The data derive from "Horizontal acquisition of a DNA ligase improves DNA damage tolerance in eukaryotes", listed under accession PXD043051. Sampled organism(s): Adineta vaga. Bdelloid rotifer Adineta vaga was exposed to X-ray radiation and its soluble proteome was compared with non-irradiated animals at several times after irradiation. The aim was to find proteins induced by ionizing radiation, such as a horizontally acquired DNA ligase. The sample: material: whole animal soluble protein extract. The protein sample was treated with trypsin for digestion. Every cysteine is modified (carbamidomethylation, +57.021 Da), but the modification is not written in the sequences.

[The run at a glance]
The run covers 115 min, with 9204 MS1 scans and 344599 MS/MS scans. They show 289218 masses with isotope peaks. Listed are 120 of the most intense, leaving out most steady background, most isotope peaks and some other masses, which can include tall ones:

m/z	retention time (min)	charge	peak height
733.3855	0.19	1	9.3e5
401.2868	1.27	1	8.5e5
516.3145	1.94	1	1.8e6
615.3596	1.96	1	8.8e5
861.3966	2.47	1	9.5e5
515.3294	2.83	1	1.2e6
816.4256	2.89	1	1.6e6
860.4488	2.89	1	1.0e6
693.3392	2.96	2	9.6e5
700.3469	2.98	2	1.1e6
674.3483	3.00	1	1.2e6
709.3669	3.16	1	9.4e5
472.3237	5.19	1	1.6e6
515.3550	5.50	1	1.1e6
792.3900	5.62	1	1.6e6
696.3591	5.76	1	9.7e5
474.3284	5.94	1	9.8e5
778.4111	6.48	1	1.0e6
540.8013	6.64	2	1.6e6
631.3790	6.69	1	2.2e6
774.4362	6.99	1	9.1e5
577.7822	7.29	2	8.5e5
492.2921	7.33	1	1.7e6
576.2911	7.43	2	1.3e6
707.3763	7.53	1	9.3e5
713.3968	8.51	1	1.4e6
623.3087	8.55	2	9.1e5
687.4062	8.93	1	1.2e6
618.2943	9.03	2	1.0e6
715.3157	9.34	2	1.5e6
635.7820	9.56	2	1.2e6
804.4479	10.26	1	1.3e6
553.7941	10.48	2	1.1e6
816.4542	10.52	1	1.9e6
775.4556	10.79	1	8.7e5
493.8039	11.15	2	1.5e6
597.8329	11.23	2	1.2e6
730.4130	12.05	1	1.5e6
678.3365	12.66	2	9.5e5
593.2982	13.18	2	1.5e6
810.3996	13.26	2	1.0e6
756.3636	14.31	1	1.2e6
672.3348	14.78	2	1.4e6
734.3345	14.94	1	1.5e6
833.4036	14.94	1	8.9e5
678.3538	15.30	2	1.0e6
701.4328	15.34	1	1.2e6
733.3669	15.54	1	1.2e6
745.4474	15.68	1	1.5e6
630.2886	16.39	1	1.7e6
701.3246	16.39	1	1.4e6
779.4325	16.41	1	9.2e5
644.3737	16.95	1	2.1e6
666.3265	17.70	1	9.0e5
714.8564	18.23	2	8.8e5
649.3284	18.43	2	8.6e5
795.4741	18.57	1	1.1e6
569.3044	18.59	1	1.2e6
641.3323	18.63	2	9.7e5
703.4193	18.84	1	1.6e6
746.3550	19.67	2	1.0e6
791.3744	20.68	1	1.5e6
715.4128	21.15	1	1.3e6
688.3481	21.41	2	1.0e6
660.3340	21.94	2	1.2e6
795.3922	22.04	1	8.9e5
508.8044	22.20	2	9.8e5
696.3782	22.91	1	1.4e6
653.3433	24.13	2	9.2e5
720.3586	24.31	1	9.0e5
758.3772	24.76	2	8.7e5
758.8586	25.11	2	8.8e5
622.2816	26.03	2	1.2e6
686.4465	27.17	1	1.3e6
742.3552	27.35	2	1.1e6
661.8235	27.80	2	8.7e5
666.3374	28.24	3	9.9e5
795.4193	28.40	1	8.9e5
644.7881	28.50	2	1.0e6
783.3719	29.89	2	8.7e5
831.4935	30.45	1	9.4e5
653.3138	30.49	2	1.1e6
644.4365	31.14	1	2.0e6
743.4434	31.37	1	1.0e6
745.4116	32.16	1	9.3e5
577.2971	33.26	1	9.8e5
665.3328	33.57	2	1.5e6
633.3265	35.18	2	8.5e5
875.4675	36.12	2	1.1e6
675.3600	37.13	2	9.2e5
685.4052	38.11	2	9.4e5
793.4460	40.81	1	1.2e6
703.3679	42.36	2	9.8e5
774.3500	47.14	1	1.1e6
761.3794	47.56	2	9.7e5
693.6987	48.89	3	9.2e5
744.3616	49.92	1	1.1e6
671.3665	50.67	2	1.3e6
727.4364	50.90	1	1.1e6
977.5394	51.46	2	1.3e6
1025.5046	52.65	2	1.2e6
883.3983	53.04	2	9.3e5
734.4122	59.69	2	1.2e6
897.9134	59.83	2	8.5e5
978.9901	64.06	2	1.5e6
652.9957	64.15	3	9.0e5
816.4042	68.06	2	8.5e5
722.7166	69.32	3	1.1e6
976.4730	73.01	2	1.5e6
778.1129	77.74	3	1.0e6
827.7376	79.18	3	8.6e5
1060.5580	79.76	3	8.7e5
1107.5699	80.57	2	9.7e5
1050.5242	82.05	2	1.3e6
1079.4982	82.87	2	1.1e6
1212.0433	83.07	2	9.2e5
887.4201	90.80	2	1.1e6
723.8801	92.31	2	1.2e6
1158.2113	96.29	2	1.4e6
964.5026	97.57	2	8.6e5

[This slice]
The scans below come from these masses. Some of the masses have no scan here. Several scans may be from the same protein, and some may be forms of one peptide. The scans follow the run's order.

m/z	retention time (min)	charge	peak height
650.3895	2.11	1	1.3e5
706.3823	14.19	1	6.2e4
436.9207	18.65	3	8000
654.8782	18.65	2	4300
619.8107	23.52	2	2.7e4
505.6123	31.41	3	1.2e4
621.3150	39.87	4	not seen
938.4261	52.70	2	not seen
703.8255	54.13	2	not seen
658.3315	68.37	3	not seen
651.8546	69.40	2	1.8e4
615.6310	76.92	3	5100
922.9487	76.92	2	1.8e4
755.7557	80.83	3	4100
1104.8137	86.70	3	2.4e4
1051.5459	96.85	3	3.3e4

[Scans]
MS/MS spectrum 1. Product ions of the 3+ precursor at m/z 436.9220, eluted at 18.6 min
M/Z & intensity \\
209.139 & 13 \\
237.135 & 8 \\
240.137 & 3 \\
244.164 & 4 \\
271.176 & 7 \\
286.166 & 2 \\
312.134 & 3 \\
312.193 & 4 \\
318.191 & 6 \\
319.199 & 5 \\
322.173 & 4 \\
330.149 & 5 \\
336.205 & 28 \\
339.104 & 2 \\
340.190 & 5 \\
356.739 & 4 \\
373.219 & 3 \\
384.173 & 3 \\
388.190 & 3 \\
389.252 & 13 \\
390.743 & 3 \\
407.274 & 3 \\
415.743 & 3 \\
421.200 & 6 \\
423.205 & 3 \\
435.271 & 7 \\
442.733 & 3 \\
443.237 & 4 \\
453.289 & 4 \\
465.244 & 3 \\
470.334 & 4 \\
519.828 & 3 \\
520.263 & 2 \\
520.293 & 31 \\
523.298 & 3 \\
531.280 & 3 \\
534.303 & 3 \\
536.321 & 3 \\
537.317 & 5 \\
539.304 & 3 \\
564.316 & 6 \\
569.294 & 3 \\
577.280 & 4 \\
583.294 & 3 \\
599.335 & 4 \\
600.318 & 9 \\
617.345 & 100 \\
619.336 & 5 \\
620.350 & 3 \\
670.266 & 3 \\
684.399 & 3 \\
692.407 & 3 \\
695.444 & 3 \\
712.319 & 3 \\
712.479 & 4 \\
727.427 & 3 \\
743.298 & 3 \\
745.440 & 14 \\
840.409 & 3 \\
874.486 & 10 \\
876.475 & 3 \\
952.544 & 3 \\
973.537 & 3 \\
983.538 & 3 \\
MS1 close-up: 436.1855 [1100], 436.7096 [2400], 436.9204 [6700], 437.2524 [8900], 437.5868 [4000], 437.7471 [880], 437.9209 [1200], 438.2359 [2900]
Proposed peptides:
1. HVVVEKPMTIR | very high, 99%
Source protein: Oxidoreductase (EDS130_LOCUS38557, A0A815NEK1, Adineta ricciae)
Interpreted peaks: 209.139 [a2+], 237.135 [b2+], 271.176 [y2-NH3+], 318.191 [b3-H2O+], 330.149 [int. PMT], 336.205 [b3+], 373.219 [y6++], 389.252 [y3+], 407.274 [a4+], 435.271 [b4+], 520.293 [y4+], 536.321 [a5+], 564.316 [b5+], 599.335 [y5-H2O+], 600.318 [y5-NH3+], 617.345 [y5+], 692.407 [b6+], 727.427 [y6-H2O+], 745.440 [y6+], 874.486 [y7+]

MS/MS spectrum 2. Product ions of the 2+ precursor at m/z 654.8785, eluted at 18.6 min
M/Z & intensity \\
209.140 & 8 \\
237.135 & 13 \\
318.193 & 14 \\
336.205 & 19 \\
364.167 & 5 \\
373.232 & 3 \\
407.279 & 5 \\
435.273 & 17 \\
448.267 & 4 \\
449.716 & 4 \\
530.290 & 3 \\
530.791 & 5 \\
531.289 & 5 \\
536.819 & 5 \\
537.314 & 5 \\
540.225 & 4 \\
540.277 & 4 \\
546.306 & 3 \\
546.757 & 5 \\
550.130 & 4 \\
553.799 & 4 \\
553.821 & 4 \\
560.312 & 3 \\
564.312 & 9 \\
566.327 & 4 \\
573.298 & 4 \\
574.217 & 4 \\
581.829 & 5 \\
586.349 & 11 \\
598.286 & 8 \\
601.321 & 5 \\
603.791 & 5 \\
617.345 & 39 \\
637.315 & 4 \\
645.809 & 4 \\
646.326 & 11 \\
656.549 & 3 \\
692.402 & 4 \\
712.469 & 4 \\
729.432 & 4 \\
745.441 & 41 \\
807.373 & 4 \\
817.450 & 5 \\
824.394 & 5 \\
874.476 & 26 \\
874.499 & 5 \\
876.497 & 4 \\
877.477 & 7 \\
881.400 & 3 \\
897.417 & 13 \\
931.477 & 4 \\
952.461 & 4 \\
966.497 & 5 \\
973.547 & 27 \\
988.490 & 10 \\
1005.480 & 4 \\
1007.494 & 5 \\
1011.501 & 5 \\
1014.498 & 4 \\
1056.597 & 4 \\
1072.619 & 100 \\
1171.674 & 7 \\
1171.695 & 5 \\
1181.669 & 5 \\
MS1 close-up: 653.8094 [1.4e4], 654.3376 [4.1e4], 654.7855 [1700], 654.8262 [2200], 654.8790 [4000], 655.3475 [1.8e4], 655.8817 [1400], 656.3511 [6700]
Same neutral mass as scan 1, at another charge and at about the same time. The peaks in common include scan 1's b2+, b3+, b4+, b5+, b6+, y5+, y6+ and y7+.
Proposed peptides:
1. HVVVEKPMTIR | very high, 99%
Source protein: Oxidoreductase (EDS130_LOCUS38557, A0A815NEK1, Adineta ricciae)
Interpreted peaks: 209.140 [a2+], 237.135 [b2+], 318.193 [b3-H2O+], 336.205 [b3+], 407.279 [a4+], 435.273 [b4+], 536.819 [y9++], 546.306 [b5-H2O+], 564.312 [b5+], 586.349 [y10++], 617.345 [y5+], 692.402 [b6+], 745.441 [y6+], 874.476 [y7+], 973.547 [y8+], 1072.619 [y9+], 1171.695 [y10+]

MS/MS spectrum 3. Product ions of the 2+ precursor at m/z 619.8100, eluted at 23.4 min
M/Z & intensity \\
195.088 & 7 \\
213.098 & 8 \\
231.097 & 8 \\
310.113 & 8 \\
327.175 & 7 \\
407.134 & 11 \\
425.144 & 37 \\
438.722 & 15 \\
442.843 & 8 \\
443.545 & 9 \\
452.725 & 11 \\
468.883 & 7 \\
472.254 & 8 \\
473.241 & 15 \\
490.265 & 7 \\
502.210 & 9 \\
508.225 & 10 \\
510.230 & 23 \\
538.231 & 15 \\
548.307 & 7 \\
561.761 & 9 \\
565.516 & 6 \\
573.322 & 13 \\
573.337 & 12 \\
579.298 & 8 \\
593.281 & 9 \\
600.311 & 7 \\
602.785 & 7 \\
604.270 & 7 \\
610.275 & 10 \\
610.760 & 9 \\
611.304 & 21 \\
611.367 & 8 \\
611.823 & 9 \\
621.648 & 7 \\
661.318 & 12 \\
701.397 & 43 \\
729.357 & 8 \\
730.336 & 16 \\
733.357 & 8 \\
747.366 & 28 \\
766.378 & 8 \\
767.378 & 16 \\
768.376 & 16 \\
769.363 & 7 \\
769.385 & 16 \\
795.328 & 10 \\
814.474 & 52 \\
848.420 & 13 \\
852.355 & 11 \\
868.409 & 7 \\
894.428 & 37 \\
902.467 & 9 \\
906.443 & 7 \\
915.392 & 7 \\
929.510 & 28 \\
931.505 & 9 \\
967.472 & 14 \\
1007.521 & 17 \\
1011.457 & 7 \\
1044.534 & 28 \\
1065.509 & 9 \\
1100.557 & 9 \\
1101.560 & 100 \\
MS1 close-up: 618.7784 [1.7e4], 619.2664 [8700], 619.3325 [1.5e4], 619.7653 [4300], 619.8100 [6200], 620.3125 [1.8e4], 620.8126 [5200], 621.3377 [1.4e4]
Proposed peptides:
1. HGDDIQEGVLR | very high, 99%
Source protein: Oxidoreductase (EDS130_LOCUS38557, A0A815NEK1, Adineta ricciae)
Interpreted peaks: 195.088 [b2+], 310.113 [b3+], 407.134 [b4-H2O+], 425.144 [b4+], 510.230 [a5+], 538.231 [b5+], 573.337 [y5+], 611.304 [precursor-NH3++], 701.397 [y6+], 795.328 [b7+], 814.474 [y7+], 852.355 [b8+], 929.510 [y8+], 1044.534 [y9+], 1101.560 [y10+]

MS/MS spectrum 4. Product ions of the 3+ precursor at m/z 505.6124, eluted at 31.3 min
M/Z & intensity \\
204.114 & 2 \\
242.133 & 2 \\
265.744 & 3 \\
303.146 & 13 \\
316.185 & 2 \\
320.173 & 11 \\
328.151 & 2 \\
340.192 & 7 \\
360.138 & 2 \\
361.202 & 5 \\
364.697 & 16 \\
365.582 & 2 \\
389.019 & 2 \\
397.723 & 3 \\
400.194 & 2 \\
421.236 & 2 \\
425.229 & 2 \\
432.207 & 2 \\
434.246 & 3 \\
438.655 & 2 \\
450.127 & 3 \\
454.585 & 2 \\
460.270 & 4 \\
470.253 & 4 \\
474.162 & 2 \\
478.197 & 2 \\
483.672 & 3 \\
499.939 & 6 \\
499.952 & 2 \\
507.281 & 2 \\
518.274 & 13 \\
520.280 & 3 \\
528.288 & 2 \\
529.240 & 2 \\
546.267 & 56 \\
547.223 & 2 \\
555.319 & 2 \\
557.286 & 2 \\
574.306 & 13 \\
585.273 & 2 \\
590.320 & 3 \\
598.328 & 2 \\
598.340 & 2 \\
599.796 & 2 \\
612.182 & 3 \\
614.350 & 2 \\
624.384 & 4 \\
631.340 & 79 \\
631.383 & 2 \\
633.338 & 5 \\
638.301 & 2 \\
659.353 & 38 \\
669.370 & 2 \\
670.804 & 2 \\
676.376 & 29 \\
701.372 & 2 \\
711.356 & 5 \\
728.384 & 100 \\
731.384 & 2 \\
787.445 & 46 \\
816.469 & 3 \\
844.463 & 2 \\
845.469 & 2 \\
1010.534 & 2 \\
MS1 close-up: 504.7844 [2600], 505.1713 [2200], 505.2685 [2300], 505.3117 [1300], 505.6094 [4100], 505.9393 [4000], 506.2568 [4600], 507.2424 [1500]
Proposed peptides:
1. YRPELKPGNVWR | very high, 99%
Source protein: Oxidoreductase (EDS130_LOCUS38557, A0A815NEK1, Adineta ricciae)
Interpreted peaks: 303.146 [b2-NH3+], 320.173 [b2+], 361.202 [y2+], 364.697 [y6++], 400.194 [b3-NH3+], 434.246 [b7-NH3++], 460.270 [y3+], 499.939 [precursor-NH3+++], 518.274 [a4+], 528.288 [b9++], 529.240 [b4-NH3+], 546.267 [b4+], 557.286 [y4-NH3+], 574.306 [y4+], 598.328 [y10++], 631.340 [y5+], 659.353 [b5+], 676.376 [y11++], 711.356 [y6-NH3+], 728.384 [y6+], 787.445 [b6+]

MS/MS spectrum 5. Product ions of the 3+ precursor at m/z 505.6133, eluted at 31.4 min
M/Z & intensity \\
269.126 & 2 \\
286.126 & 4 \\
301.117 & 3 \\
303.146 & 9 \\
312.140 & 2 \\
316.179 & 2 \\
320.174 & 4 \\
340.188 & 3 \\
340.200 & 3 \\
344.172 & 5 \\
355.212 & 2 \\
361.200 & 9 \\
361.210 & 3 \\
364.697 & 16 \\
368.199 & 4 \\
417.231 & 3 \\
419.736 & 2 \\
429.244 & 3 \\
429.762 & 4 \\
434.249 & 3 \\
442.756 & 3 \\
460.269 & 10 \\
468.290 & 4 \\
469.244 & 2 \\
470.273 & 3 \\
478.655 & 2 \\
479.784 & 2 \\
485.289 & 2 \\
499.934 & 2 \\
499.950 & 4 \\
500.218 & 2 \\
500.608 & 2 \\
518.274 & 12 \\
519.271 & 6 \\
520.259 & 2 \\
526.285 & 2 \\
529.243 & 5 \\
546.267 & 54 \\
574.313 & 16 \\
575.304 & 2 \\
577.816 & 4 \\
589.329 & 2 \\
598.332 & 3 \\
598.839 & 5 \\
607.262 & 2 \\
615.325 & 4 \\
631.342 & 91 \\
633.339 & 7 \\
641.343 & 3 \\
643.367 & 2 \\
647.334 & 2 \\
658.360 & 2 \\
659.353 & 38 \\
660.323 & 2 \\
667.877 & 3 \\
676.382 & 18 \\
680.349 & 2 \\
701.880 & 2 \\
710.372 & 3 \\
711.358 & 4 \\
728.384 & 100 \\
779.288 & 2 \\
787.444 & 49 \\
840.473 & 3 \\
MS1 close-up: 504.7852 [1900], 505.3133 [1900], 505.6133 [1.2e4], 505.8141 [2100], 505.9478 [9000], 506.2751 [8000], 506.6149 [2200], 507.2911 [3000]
Same precursor as scan 4 and at about the same time. Shared peaks include scan 4's y2+, y3+, y4+, y5+, y6+, y6++, y10++ and y11++.
Proposed peptides:
1. YRPELKPGNVWR | very high, 99%
Source protein: Oxidoreductase (EDS130_LOCUS38557, A0A815NEK1, Adineta ricciae)
Interpreted peaks: 269.126 [int. PGN], 303.146 [b2-NH3+], 320.174 [b2+], 340.188 [int. PEL], 344.172 [y2-NH3+], 361.200 [y2+], 364.697 [y6++], 417.231 [b3+], 442.756 [b7++], 460.269 [y3+], 485.289 [y8++], 499.934 [precursor-NH3+++], 518.274 [a4+], 519.271 [b9-H2O++], 529.243 [b4-NH3+], 546.267 [b4+], 574.313 [y4+], 577.816 [b10++], 589.329 [y10-H2O++], 598.332 [y10++], 598.839 [y10++ M+1], 631.342 [y5+], 641.343 [b5-H2O+], 659.353 [b5+], 667.877 [y11-NH3++], 676.382 [y11++], 711.358 [y6-NH3+], 728.384 [y6+], 787.444 [b6+]

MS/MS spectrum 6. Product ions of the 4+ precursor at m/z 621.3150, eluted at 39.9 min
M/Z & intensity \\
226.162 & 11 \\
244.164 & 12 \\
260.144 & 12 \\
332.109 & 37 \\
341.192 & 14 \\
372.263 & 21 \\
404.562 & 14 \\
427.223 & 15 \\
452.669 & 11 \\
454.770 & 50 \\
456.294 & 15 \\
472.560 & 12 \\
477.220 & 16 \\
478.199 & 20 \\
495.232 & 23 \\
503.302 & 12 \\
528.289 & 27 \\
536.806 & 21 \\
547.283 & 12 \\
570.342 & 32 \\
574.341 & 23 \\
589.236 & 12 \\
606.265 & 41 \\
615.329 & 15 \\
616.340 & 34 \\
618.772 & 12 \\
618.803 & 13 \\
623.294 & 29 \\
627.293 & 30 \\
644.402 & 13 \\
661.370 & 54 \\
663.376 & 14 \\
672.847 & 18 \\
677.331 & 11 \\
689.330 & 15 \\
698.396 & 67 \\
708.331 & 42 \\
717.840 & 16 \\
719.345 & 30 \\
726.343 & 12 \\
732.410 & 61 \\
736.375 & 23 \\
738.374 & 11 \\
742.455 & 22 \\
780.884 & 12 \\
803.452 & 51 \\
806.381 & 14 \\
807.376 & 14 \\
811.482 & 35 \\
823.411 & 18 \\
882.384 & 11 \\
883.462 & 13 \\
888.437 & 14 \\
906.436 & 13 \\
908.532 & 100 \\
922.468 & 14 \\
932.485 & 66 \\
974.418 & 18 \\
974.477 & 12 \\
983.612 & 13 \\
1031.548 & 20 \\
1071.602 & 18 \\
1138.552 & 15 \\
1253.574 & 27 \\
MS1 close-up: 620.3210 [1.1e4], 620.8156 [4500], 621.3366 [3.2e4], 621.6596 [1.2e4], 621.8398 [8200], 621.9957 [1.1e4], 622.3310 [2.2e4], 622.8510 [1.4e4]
Proposed peptides: no reliable match

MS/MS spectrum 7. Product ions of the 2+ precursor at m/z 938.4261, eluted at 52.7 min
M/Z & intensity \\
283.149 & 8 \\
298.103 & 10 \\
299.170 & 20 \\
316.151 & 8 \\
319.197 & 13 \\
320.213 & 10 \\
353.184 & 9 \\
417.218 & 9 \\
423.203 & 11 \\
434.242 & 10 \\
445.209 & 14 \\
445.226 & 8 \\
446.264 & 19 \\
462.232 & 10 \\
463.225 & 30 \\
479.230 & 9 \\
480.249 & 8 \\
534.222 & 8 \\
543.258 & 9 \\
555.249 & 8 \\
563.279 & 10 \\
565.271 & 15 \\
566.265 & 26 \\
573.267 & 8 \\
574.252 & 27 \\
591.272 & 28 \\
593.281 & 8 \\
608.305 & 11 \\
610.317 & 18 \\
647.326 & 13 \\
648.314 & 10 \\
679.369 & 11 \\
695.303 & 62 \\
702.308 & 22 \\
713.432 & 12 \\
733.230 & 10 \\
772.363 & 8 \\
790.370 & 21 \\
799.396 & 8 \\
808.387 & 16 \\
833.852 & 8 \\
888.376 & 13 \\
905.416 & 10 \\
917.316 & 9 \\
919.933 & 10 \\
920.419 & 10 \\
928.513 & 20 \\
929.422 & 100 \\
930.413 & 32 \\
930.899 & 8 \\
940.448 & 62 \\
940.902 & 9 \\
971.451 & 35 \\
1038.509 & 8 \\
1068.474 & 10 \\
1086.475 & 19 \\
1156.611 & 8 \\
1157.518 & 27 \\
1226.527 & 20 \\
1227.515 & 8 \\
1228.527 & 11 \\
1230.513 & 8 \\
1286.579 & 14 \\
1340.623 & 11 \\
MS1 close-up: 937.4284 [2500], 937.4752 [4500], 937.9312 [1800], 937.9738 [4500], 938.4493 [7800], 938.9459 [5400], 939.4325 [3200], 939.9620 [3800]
Proposed peptides:
1. QGLYEQADYIESCATK | very high, 99%
Source protein: Kinesin light chain (QVE165_LOCUS43658, A0A815TL00, Adineta steineri)
Interpreted peaks: 299.170 [b3+], 319.197 [y3+], 434.242 [a4+], 445.209 [b4-NH3+], 462.232 [b4+], 479.230 [y4+], 563.279 [a5+], 566.265 [y5+], 573.267 [b5-H2O+], 574.252 [b5-NH3+], 591.272 [b5+], 695.303 [y6+], 702.308 [b6-NH3+], 772.363 [b7-H2O+], 790.370 [b7+], 808.387 [y7+], 888.376 [b8-NH3+], 905.416 [b8+], 929.422 [precursor-H2O++], 971.451 [y8+], 1068.474 [b9+], 1086.475 [y9+], 1157.518 [y10+]

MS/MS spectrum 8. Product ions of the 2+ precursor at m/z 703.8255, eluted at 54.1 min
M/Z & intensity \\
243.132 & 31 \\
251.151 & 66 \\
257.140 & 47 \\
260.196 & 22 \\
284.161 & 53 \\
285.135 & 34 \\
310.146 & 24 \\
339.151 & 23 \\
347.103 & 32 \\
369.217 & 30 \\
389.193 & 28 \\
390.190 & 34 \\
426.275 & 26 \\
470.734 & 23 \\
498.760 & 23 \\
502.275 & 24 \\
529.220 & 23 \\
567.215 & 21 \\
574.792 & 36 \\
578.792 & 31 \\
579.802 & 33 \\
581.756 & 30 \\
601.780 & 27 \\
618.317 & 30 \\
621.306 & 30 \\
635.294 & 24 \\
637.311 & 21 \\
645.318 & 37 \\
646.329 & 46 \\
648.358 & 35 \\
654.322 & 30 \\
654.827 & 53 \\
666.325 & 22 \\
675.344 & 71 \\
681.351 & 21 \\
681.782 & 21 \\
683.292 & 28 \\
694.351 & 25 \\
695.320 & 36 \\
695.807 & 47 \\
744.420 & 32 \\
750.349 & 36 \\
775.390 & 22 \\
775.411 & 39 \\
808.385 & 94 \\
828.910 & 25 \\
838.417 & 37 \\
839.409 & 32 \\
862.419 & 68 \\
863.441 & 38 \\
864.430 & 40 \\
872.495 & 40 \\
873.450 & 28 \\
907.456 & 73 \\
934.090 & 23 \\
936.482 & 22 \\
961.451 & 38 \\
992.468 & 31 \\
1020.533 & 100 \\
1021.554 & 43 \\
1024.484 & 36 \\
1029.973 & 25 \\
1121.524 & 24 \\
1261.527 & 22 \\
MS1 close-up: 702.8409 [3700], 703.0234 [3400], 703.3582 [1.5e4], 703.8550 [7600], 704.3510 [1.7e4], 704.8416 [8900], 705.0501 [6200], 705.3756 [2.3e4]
Proposed peptides: unknown

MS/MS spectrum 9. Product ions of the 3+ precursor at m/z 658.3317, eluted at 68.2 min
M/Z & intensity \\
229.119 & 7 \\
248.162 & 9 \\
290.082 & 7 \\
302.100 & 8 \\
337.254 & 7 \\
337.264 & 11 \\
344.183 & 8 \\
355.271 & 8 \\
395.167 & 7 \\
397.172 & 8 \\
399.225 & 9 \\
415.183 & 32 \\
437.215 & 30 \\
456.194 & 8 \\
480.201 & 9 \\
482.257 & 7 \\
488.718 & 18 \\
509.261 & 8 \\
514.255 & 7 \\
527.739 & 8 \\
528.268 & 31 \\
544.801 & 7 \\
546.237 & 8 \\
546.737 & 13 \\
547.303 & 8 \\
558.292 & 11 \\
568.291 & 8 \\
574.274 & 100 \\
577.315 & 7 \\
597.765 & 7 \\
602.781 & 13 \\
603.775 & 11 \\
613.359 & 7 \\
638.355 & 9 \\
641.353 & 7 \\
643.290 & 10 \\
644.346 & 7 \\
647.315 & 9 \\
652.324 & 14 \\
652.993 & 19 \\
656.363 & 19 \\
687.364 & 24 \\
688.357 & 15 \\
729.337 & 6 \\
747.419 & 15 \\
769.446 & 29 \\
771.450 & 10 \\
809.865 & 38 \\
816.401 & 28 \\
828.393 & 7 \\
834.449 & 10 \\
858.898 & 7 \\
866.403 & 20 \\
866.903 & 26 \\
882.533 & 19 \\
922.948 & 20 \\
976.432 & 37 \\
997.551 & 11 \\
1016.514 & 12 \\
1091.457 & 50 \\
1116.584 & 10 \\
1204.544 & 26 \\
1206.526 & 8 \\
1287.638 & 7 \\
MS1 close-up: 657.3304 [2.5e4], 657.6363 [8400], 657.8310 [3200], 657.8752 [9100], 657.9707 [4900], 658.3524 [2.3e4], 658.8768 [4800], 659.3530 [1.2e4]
Proposed peptides:
1. KLLGDEILDCEIHFDR | very high, 99%
Source protein: Oxidoreductase (EDS130_LOCUS38557, A0A815NEK1, Adineta ricciae)
Interpreted peaks: 229.119 [int. LD], 290.082 [int. CE], 302.100 [int. GDE], 337.264 [b3-H2O+], 344.183 [y5++], 355.271 [b3+], 399.225 [int. LLGD], 415.183 [int. LGDE], 437.215 [y3+], 480.201 [y7-NH3++], 488.718 [y7++], 546.237 [y8++], 574.274 [y4+], 602.781 [y9++], 638.355 [b6-H2O+], 652.324 [precursor-H2O+++], 656.363 [b6+], 687.364 [y5+], 769.446 [b7+], 809.865 [y13++], 816.401 [y6+], 866.403 [y14++], 866.903 [y14++ M+1], 882.533 [b8+], 922.948 [y15++], 976.432 [y7+], 997.551 [b9+], 1091.457 [y8+], 1204.544 [y9+]

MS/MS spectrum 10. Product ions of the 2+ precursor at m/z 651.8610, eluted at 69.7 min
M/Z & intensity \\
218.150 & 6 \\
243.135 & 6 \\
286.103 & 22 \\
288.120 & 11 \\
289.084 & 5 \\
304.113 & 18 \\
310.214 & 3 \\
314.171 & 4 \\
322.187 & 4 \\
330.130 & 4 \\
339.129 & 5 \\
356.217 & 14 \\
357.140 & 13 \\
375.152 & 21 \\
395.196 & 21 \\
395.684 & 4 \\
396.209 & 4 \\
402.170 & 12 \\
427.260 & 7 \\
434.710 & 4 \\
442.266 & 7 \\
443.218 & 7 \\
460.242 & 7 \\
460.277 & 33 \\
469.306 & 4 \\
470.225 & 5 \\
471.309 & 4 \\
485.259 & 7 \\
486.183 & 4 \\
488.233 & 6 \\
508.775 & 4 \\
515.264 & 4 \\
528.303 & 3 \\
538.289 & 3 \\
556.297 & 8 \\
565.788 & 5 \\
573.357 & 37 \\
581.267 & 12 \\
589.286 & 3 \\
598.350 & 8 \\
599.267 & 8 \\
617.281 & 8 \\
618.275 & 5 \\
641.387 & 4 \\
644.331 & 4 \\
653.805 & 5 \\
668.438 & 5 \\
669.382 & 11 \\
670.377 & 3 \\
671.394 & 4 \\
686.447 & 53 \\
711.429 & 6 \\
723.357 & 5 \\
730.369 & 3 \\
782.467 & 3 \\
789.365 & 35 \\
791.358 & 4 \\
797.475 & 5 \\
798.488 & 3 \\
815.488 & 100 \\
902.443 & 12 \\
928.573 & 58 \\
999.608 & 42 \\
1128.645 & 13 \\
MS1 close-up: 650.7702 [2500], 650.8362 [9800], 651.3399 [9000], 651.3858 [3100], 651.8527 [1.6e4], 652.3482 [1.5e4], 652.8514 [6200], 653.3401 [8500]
Proposed peptides:
1. SSEALELIELAK | very high, 99%
Source protein: Oxidoreductase (EDS130_LOCUS38557, A0A815NEK1, Adineta ricciae)
Interpreted peaks: 218.150 [y2+], 243.135 [int. LE], 286.103 [b3-H2O+], 288.120 [int. SEA], 304.113 [b3+], 314.171 [int. EAL], 356.217 [int. LEL], 357.140 [b4-H2O+], 375.152 [b4+], 442.266 [y4-H2O+], 460.242 [a5+], 460.277 [y4+], 469.306 [int. LELI], 470.225 [b5-H2O+], 485.259 [int. ELIE], 488.233 [b5+], 573.357 [y5+], 589.286 [a6+], 599.267 [b6-H2O+], 617.281 [b6+], 668.438 [y6-H2O+], 686.447 [y6+], 730.369 [b7+], 797.475 [y7-H2O+], 815.488 [y7+], 928.573 [y8+], 999.608 [y9+], 1128.645 [y10+]

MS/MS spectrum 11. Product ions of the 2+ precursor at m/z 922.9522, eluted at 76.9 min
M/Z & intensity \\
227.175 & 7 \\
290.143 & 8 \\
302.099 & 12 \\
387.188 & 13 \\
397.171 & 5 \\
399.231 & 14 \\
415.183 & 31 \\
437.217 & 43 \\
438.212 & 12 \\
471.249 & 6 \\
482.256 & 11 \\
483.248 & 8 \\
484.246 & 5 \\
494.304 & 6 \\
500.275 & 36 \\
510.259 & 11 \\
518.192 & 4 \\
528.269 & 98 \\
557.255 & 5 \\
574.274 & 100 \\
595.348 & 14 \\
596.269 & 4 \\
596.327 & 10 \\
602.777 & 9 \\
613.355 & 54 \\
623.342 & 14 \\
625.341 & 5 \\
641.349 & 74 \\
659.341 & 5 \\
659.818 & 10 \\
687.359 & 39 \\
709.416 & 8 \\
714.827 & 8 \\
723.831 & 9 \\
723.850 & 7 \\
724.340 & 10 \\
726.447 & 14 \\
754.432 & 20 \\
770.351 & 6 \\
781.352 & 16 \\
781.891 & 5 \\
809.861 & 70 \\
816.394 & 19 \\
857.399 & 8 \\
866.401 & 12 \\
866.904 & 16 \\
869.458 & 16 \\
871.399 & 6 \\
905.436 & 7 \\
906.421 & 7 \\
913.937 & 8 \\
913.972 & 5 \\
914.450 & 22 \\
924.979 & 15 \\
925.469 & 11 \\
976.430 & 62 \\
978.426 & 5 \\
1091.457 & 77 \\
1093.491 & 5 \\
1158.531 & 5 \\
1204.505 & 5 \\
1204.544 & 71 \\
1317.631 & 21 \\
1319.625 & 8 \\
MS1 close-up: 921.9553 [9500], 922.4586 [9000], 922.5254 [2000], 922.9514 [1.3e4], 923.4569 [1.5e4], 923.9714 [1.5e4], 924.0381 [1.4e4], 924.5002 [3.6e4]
Relative to scan 9, this peptide measures about 128.08 Da lighter. Shared peaks include that scan's y5+, y6+, y7+, y8+, y9+, y9++, y13++ and y14++. Shifted by that mass: scan 9's b6+ to 528.269 (b5+ here), b7+ to 641.349 (b6+ here), b8+ to 754.432 (b7+ here), b9+ to 869.458 (b8+ here).
Proposed peptides:
1. LLGDEILDCEIHFDR | very high, 99%
Source protein: Oxidoreductase (EDS130_LOCUS38557, A0A815NEK1, Adineta ricciae)
Interpreted peaks: 227.175 [b2+], 290.143 [y2+], 302.099 [int. GDE], 399.231 [b4+], 415.183 [int. LGDE], 437.217 [y3+], 500.275 [a5+], 510.259 [b5-H2O+], 518.192 [int. LDCE], 528.269 [b5+], 557.255 [y4-NH3+], 574.274 [y4+], 602.777 [y9++], 613.355 [a6+], 623.342 [b6-H2O+], 641.349 [b6+], 687.359 [y5+], 714.827 [y11-H2O++], 723.831 [y11++], 754.432 [b7+], 781.352 [y12++], 809.861 [y13++], 816.394 [y6+], 857.399 [y14-H2O++], 866.401 [y14++], 866.904 [y14++ M+1], 869.458 [b8+], 913.937 [precursor-H2O++], 976.430 [y7+], 1091.457 [y8+], 1158.531 [b10+], 1204.544 [y9+], 1317.631 [y10+]

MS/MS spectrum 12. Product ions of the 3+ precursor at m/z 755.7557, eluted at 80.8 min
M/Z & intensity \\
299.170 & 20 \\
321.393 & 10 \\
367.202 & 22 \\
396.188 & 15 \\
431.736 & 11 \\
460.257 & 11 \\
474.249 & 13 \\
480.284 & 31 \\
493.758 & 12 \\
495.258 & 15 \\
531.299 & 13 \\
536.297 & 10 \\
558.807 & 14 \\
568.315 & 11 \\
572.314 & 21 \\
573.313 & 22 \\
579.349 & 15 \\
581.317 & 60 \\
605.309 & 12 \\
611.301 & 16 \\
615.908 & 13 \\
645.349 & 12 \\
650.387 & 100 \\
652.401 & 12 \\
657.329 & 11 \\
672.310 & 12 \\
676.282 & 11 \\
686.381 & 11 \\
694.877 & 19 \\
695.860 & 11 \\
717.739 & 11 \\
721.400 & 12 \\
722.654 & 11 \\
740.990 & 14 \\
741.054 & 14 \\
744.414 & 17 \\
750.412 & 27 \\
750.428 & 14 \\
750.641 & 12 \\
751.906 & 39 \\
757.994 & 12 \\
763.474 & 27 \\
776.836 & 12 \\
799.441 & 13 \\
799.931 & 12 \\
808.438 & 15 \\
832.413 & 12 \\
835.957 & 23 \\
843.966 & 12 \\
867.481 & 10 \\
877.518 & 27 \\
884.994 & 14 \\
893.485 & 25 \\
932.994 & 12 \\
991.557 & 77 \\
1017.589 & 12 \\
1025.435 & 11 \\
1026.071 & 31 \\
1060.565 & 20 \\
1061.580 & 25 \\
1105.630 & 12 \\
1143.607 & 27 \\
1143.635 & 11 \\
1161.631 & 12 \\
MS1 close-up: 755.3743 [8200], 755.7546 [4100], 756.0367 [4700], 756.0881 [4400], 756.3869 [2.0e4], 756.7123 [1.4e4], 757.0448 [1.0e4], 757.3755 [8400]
Proposed peptides:
1. TLGLEHPAVAATLNNLAVLYGK | high, 90%
Source protein: Kinesin light chain (QVE165_LOCUS43658, A0A815TL00, Adineta steineri)
Interpreted peaks: 299.170 [int. NLA], 367.202 [y3+], 480.284 [y4+], 572.314 [b12-H2O++], 579.349 [y5+], 581.317 [b12++], 650.387 [y6+], 694.877 [b14++], 750.428 [y15-H2O++], 751.906 [b15++], 763.474 [y7+], 799.441 [b16-H2O++], 799.931 [b16-NH3++], 808.438 [b16++], 843.966 [b17++], 867.481 [y17-H2O++], 877.518 [y8+], 884.994 [b18-NH3++], 893.485 [b18++], 991.557 [y9+], 1026.071 [y20++], 1060.565 [b11+], 1143.607 [b12-H2O+], 1161.631 [b12+]

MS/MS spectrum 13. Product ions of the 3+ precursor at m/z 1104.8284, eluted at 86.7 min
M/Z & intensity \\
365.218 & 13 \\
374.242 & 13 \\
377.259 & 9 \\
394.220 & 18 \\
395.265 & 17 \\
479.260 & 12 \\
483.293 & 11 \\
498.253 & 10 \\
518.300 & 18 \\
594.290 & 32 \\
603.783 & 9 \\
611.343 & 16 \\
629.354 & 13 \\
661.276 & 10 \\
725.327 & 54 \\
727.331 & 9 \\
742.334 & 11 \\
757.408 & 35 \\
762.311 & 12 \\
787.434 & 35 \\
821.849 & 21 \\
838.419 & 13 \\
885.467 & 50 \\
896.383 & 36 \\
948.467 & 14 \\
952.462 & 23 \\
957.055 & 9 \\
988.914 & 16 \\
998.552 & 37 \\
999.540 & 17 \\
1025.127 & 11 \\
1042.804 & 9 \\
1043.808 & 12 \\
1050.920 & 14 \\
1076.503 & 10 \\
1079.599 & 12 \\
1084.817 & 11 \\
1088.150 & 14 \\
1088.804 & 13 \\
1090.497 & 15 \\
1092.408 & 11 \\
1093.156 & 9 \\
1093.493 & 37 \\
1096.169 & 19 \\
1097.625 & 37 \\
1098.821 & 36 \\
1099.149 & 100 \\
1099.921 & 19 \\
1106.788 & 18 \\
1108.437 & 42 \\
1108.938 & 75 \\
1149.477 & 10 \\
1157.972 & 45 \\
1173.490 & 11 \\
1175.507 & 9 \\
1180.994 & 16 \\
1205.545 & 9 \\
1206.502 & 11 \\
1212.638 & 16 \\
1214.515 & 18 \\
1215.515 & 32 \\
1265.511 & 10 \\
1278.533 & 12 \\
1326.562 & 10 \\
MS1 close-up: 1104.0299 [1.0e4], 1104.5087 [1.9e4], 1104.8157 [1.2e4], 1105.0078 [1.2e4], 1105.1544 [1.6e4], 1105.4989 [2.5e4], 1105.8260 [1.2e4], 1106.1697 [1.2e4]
Proposed peptides: not identified

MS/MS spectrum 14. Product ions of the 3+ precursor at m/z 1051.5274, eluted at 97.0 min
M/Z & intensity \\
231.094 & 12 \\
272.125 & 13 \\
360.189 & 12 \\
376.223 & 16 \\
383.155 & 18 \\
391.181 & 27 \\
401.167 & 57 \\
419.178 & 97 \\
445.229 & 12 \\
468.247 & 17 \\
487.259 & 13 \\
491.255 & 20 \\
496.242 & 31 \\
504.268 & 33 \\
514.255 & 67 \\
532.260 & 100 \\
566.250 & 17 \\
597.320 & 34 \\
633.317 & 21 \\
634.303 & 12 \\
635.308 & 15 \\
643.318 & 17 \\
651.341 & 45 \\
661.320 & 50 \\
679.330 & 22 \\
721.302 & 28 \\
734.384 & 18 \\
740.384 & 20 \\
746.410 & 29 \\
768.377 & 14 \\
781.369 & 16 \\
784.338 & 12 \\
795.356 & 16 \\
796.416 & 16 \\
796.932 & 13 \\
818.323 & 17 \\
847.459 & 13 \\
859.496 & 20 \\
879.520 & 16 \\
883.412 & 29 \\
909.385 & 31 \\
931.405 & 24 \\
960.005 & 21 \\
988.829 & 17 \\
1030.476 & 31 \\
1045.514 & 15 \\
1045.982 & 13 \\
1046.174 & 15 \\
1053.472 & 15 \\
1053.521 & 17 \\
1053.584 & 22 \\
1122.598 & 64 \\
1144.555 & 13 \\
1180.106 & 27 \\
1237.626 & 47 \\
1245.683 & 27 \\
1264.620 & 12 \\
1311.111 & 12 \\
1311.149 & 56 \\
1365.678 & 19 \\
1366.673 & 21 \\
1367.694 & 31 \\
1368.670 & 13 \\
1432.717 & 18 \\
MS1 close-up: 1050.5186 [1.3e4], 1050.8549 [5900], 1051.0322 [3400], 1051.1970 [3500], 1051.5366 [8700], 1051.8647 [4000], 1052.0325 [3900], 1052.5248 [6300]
Proposed peptides:
1. STTELFDDPDIDLVIITTSNDLHYSLSK | high, 90%
Source protein: Oxidoreductase (EDS130_LOCUS38557, A0A815NEK1, Adineta ricciae)
Interpreted peaks: 272.125 [b3-H2O+], 391.181 [a4+], 401.167 [b4-H2O+], 419.178 [b4+], 445.229 [int. TTEL], 504.268 [a5+], 514.255 [b5-H2O+], 532.260 [b5+], 597.320 [y5+], 661.320 [b6-H2O+], 679.330 [b6+], 734.384 [y6+], 796.416 [y14++], 847.459 [y7+], 909.385 [b8+], 960.005 [y17++], 988.829 [y26+++], 1045.514 [precursor-H2O+++], 1122.598 [y20++], 1180.106 [y21++], 1237.626 [y22++], 1264.620 [y11+], 1311.149 [y23++], 1365.678 [y12+], 1366.673 [y12+ M+1], 1367.694 [y24++]

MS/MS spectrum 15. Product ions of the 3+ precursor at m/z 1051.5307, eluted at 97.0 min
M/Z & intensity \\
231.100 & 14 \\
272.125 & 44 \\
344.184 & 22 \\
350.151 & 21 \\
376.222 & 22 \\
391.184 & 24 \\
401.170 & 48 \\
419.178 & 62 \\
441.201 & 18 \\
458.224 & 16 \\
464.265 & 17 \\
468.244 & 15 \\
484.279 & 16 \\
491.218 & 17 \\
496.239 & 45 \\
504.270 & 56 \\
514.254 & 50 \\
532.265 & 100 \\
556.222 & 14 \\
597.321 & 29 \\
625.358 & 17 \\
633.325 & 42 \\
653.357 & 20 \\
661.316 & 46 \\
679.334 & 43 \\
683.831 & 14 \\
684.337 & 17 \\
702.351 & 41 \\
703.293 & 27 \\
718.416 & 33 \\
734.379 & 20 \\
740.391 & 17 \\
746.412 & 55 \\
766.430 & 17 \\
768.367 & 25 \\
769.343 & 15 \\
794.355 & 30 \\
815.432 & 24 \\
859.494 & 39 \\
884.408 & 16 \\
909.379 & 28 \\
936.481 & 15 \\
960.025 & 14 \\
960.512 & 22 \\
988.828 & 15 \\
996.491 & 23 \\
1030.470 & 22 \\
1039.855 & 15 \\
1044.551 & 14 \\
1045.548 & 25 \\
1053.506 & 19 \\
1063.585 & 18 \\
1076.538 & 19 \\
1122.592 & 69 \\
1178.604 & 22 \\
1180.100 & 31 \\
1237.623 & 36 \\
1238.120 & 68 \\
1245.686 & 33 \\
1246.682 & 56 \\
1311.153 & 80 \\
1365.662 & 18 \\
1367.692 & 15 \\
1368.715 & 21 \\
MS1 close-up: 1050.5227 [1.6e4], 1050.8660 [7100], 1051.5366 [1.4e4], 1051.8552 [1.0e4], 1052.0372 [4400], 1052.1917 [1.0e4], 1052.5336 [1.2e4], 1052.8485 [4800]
Same precursor as scan 14 and at about the same time. Shared peaks include scan 14's y12+, y17++, y20++, y21++, y22++, y23++, y24++ and y26+++.
Proposed peptides:
1. STTELFDDPDIDLVIITTSNDLHYSLSK | high, 90%
Source protein: Oxidoreductase (EDS130_LOCUS38557, A0A815NEK1, Adineta ricciae)
Interpreted peaks: 231.100 [int. TE], 272.125 [b3-H2O+], 344.184 [int. TEL], 391.184 [a4+], 401.170 [b4-H2O+], 419.178 [b4+], 441.201 [int. DPDI], 504.270 [a5+], 514.254 [b5-H2O+], 532.265 [b5+], 597.321 [y5+], 661.316 [b6-H2O+], 679.334 [b6+], 734.379 [y6+], 794.355 [b7+], 909.379 [b8+], 960.025 [y17++], 988.828 [y26+++], 1076.538 [y9+], 1122.592 [y20++], 1180.100 [y21++], 1237.623 [y22++], 1238.120 [y22++ M+1], 1311.153 [y23++], 1365.662 [y12+], 1367.692 [y24++]

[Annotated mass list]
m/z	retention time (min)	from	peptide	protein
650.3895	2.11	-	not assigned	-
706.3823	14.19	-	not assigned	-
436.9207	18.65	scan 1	HVVVEKPMTIR	Oxidoreductase (A0A815NEK1)
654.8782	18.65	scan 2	HVVVEKPMTIR	Oxidoreductase (A0A815NEK1)
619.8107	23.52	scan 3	HGDDIQEGVLR	Oxidoreductase (A0A815NEK1)
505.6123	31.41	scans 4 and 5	YRPELKPGNVWR	Oxidoreductase (A0A815NEK1)
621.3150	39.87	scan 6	not assigned	-
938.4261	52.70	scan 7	QGLYEQADYIESCATK	Kinesin light chain (A0A815TL00)
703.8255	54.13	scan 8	not assigned	-
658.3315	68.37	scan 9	KLLGDEILDCEIHFDR	Oxidoreductase (A0A815NEK1)
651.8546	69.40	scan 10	SSEALELIELAK	Oxidoreductase (A0A815NEK1)
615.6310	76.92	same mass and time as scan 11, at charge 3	LLGDEILDCEIHFDR	Oxidoreductase (A0A815NEK1)
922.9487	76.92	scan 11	LLGDEILDCEIHFDR	Oxidoreductase (A0A815NEK1)
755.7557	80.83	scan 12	TLGLEHPAVAATLNNLAVLYGK	Kinesin light chain (A0A815TL00)
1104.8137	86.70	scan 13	not assigned	-
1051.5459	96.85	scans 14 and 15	STTELFDDPDIDLVIITTSNDLHYSLSK	Oxidoreductase (A0A815NEK1)

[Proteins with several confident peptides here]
- Scans 1, 2, 3, 4, 5, 9, 10, 11, 14 and 15: 7 peptides of Oxidoreductase (EDS130_LOCUS38557, A0A815NEK1, Adineta ricciae). These scans cover residues 72-99, 107-129, 157-184 and 270-280 of its 376 residues.
- Scans 7 and 12: 2 peptides of Kinesin light chain (QVE165_LOCUS43658, A0A815TL00, Adineta steineri). These scans cover residues 244-265 and 403-418 of its 577 residues.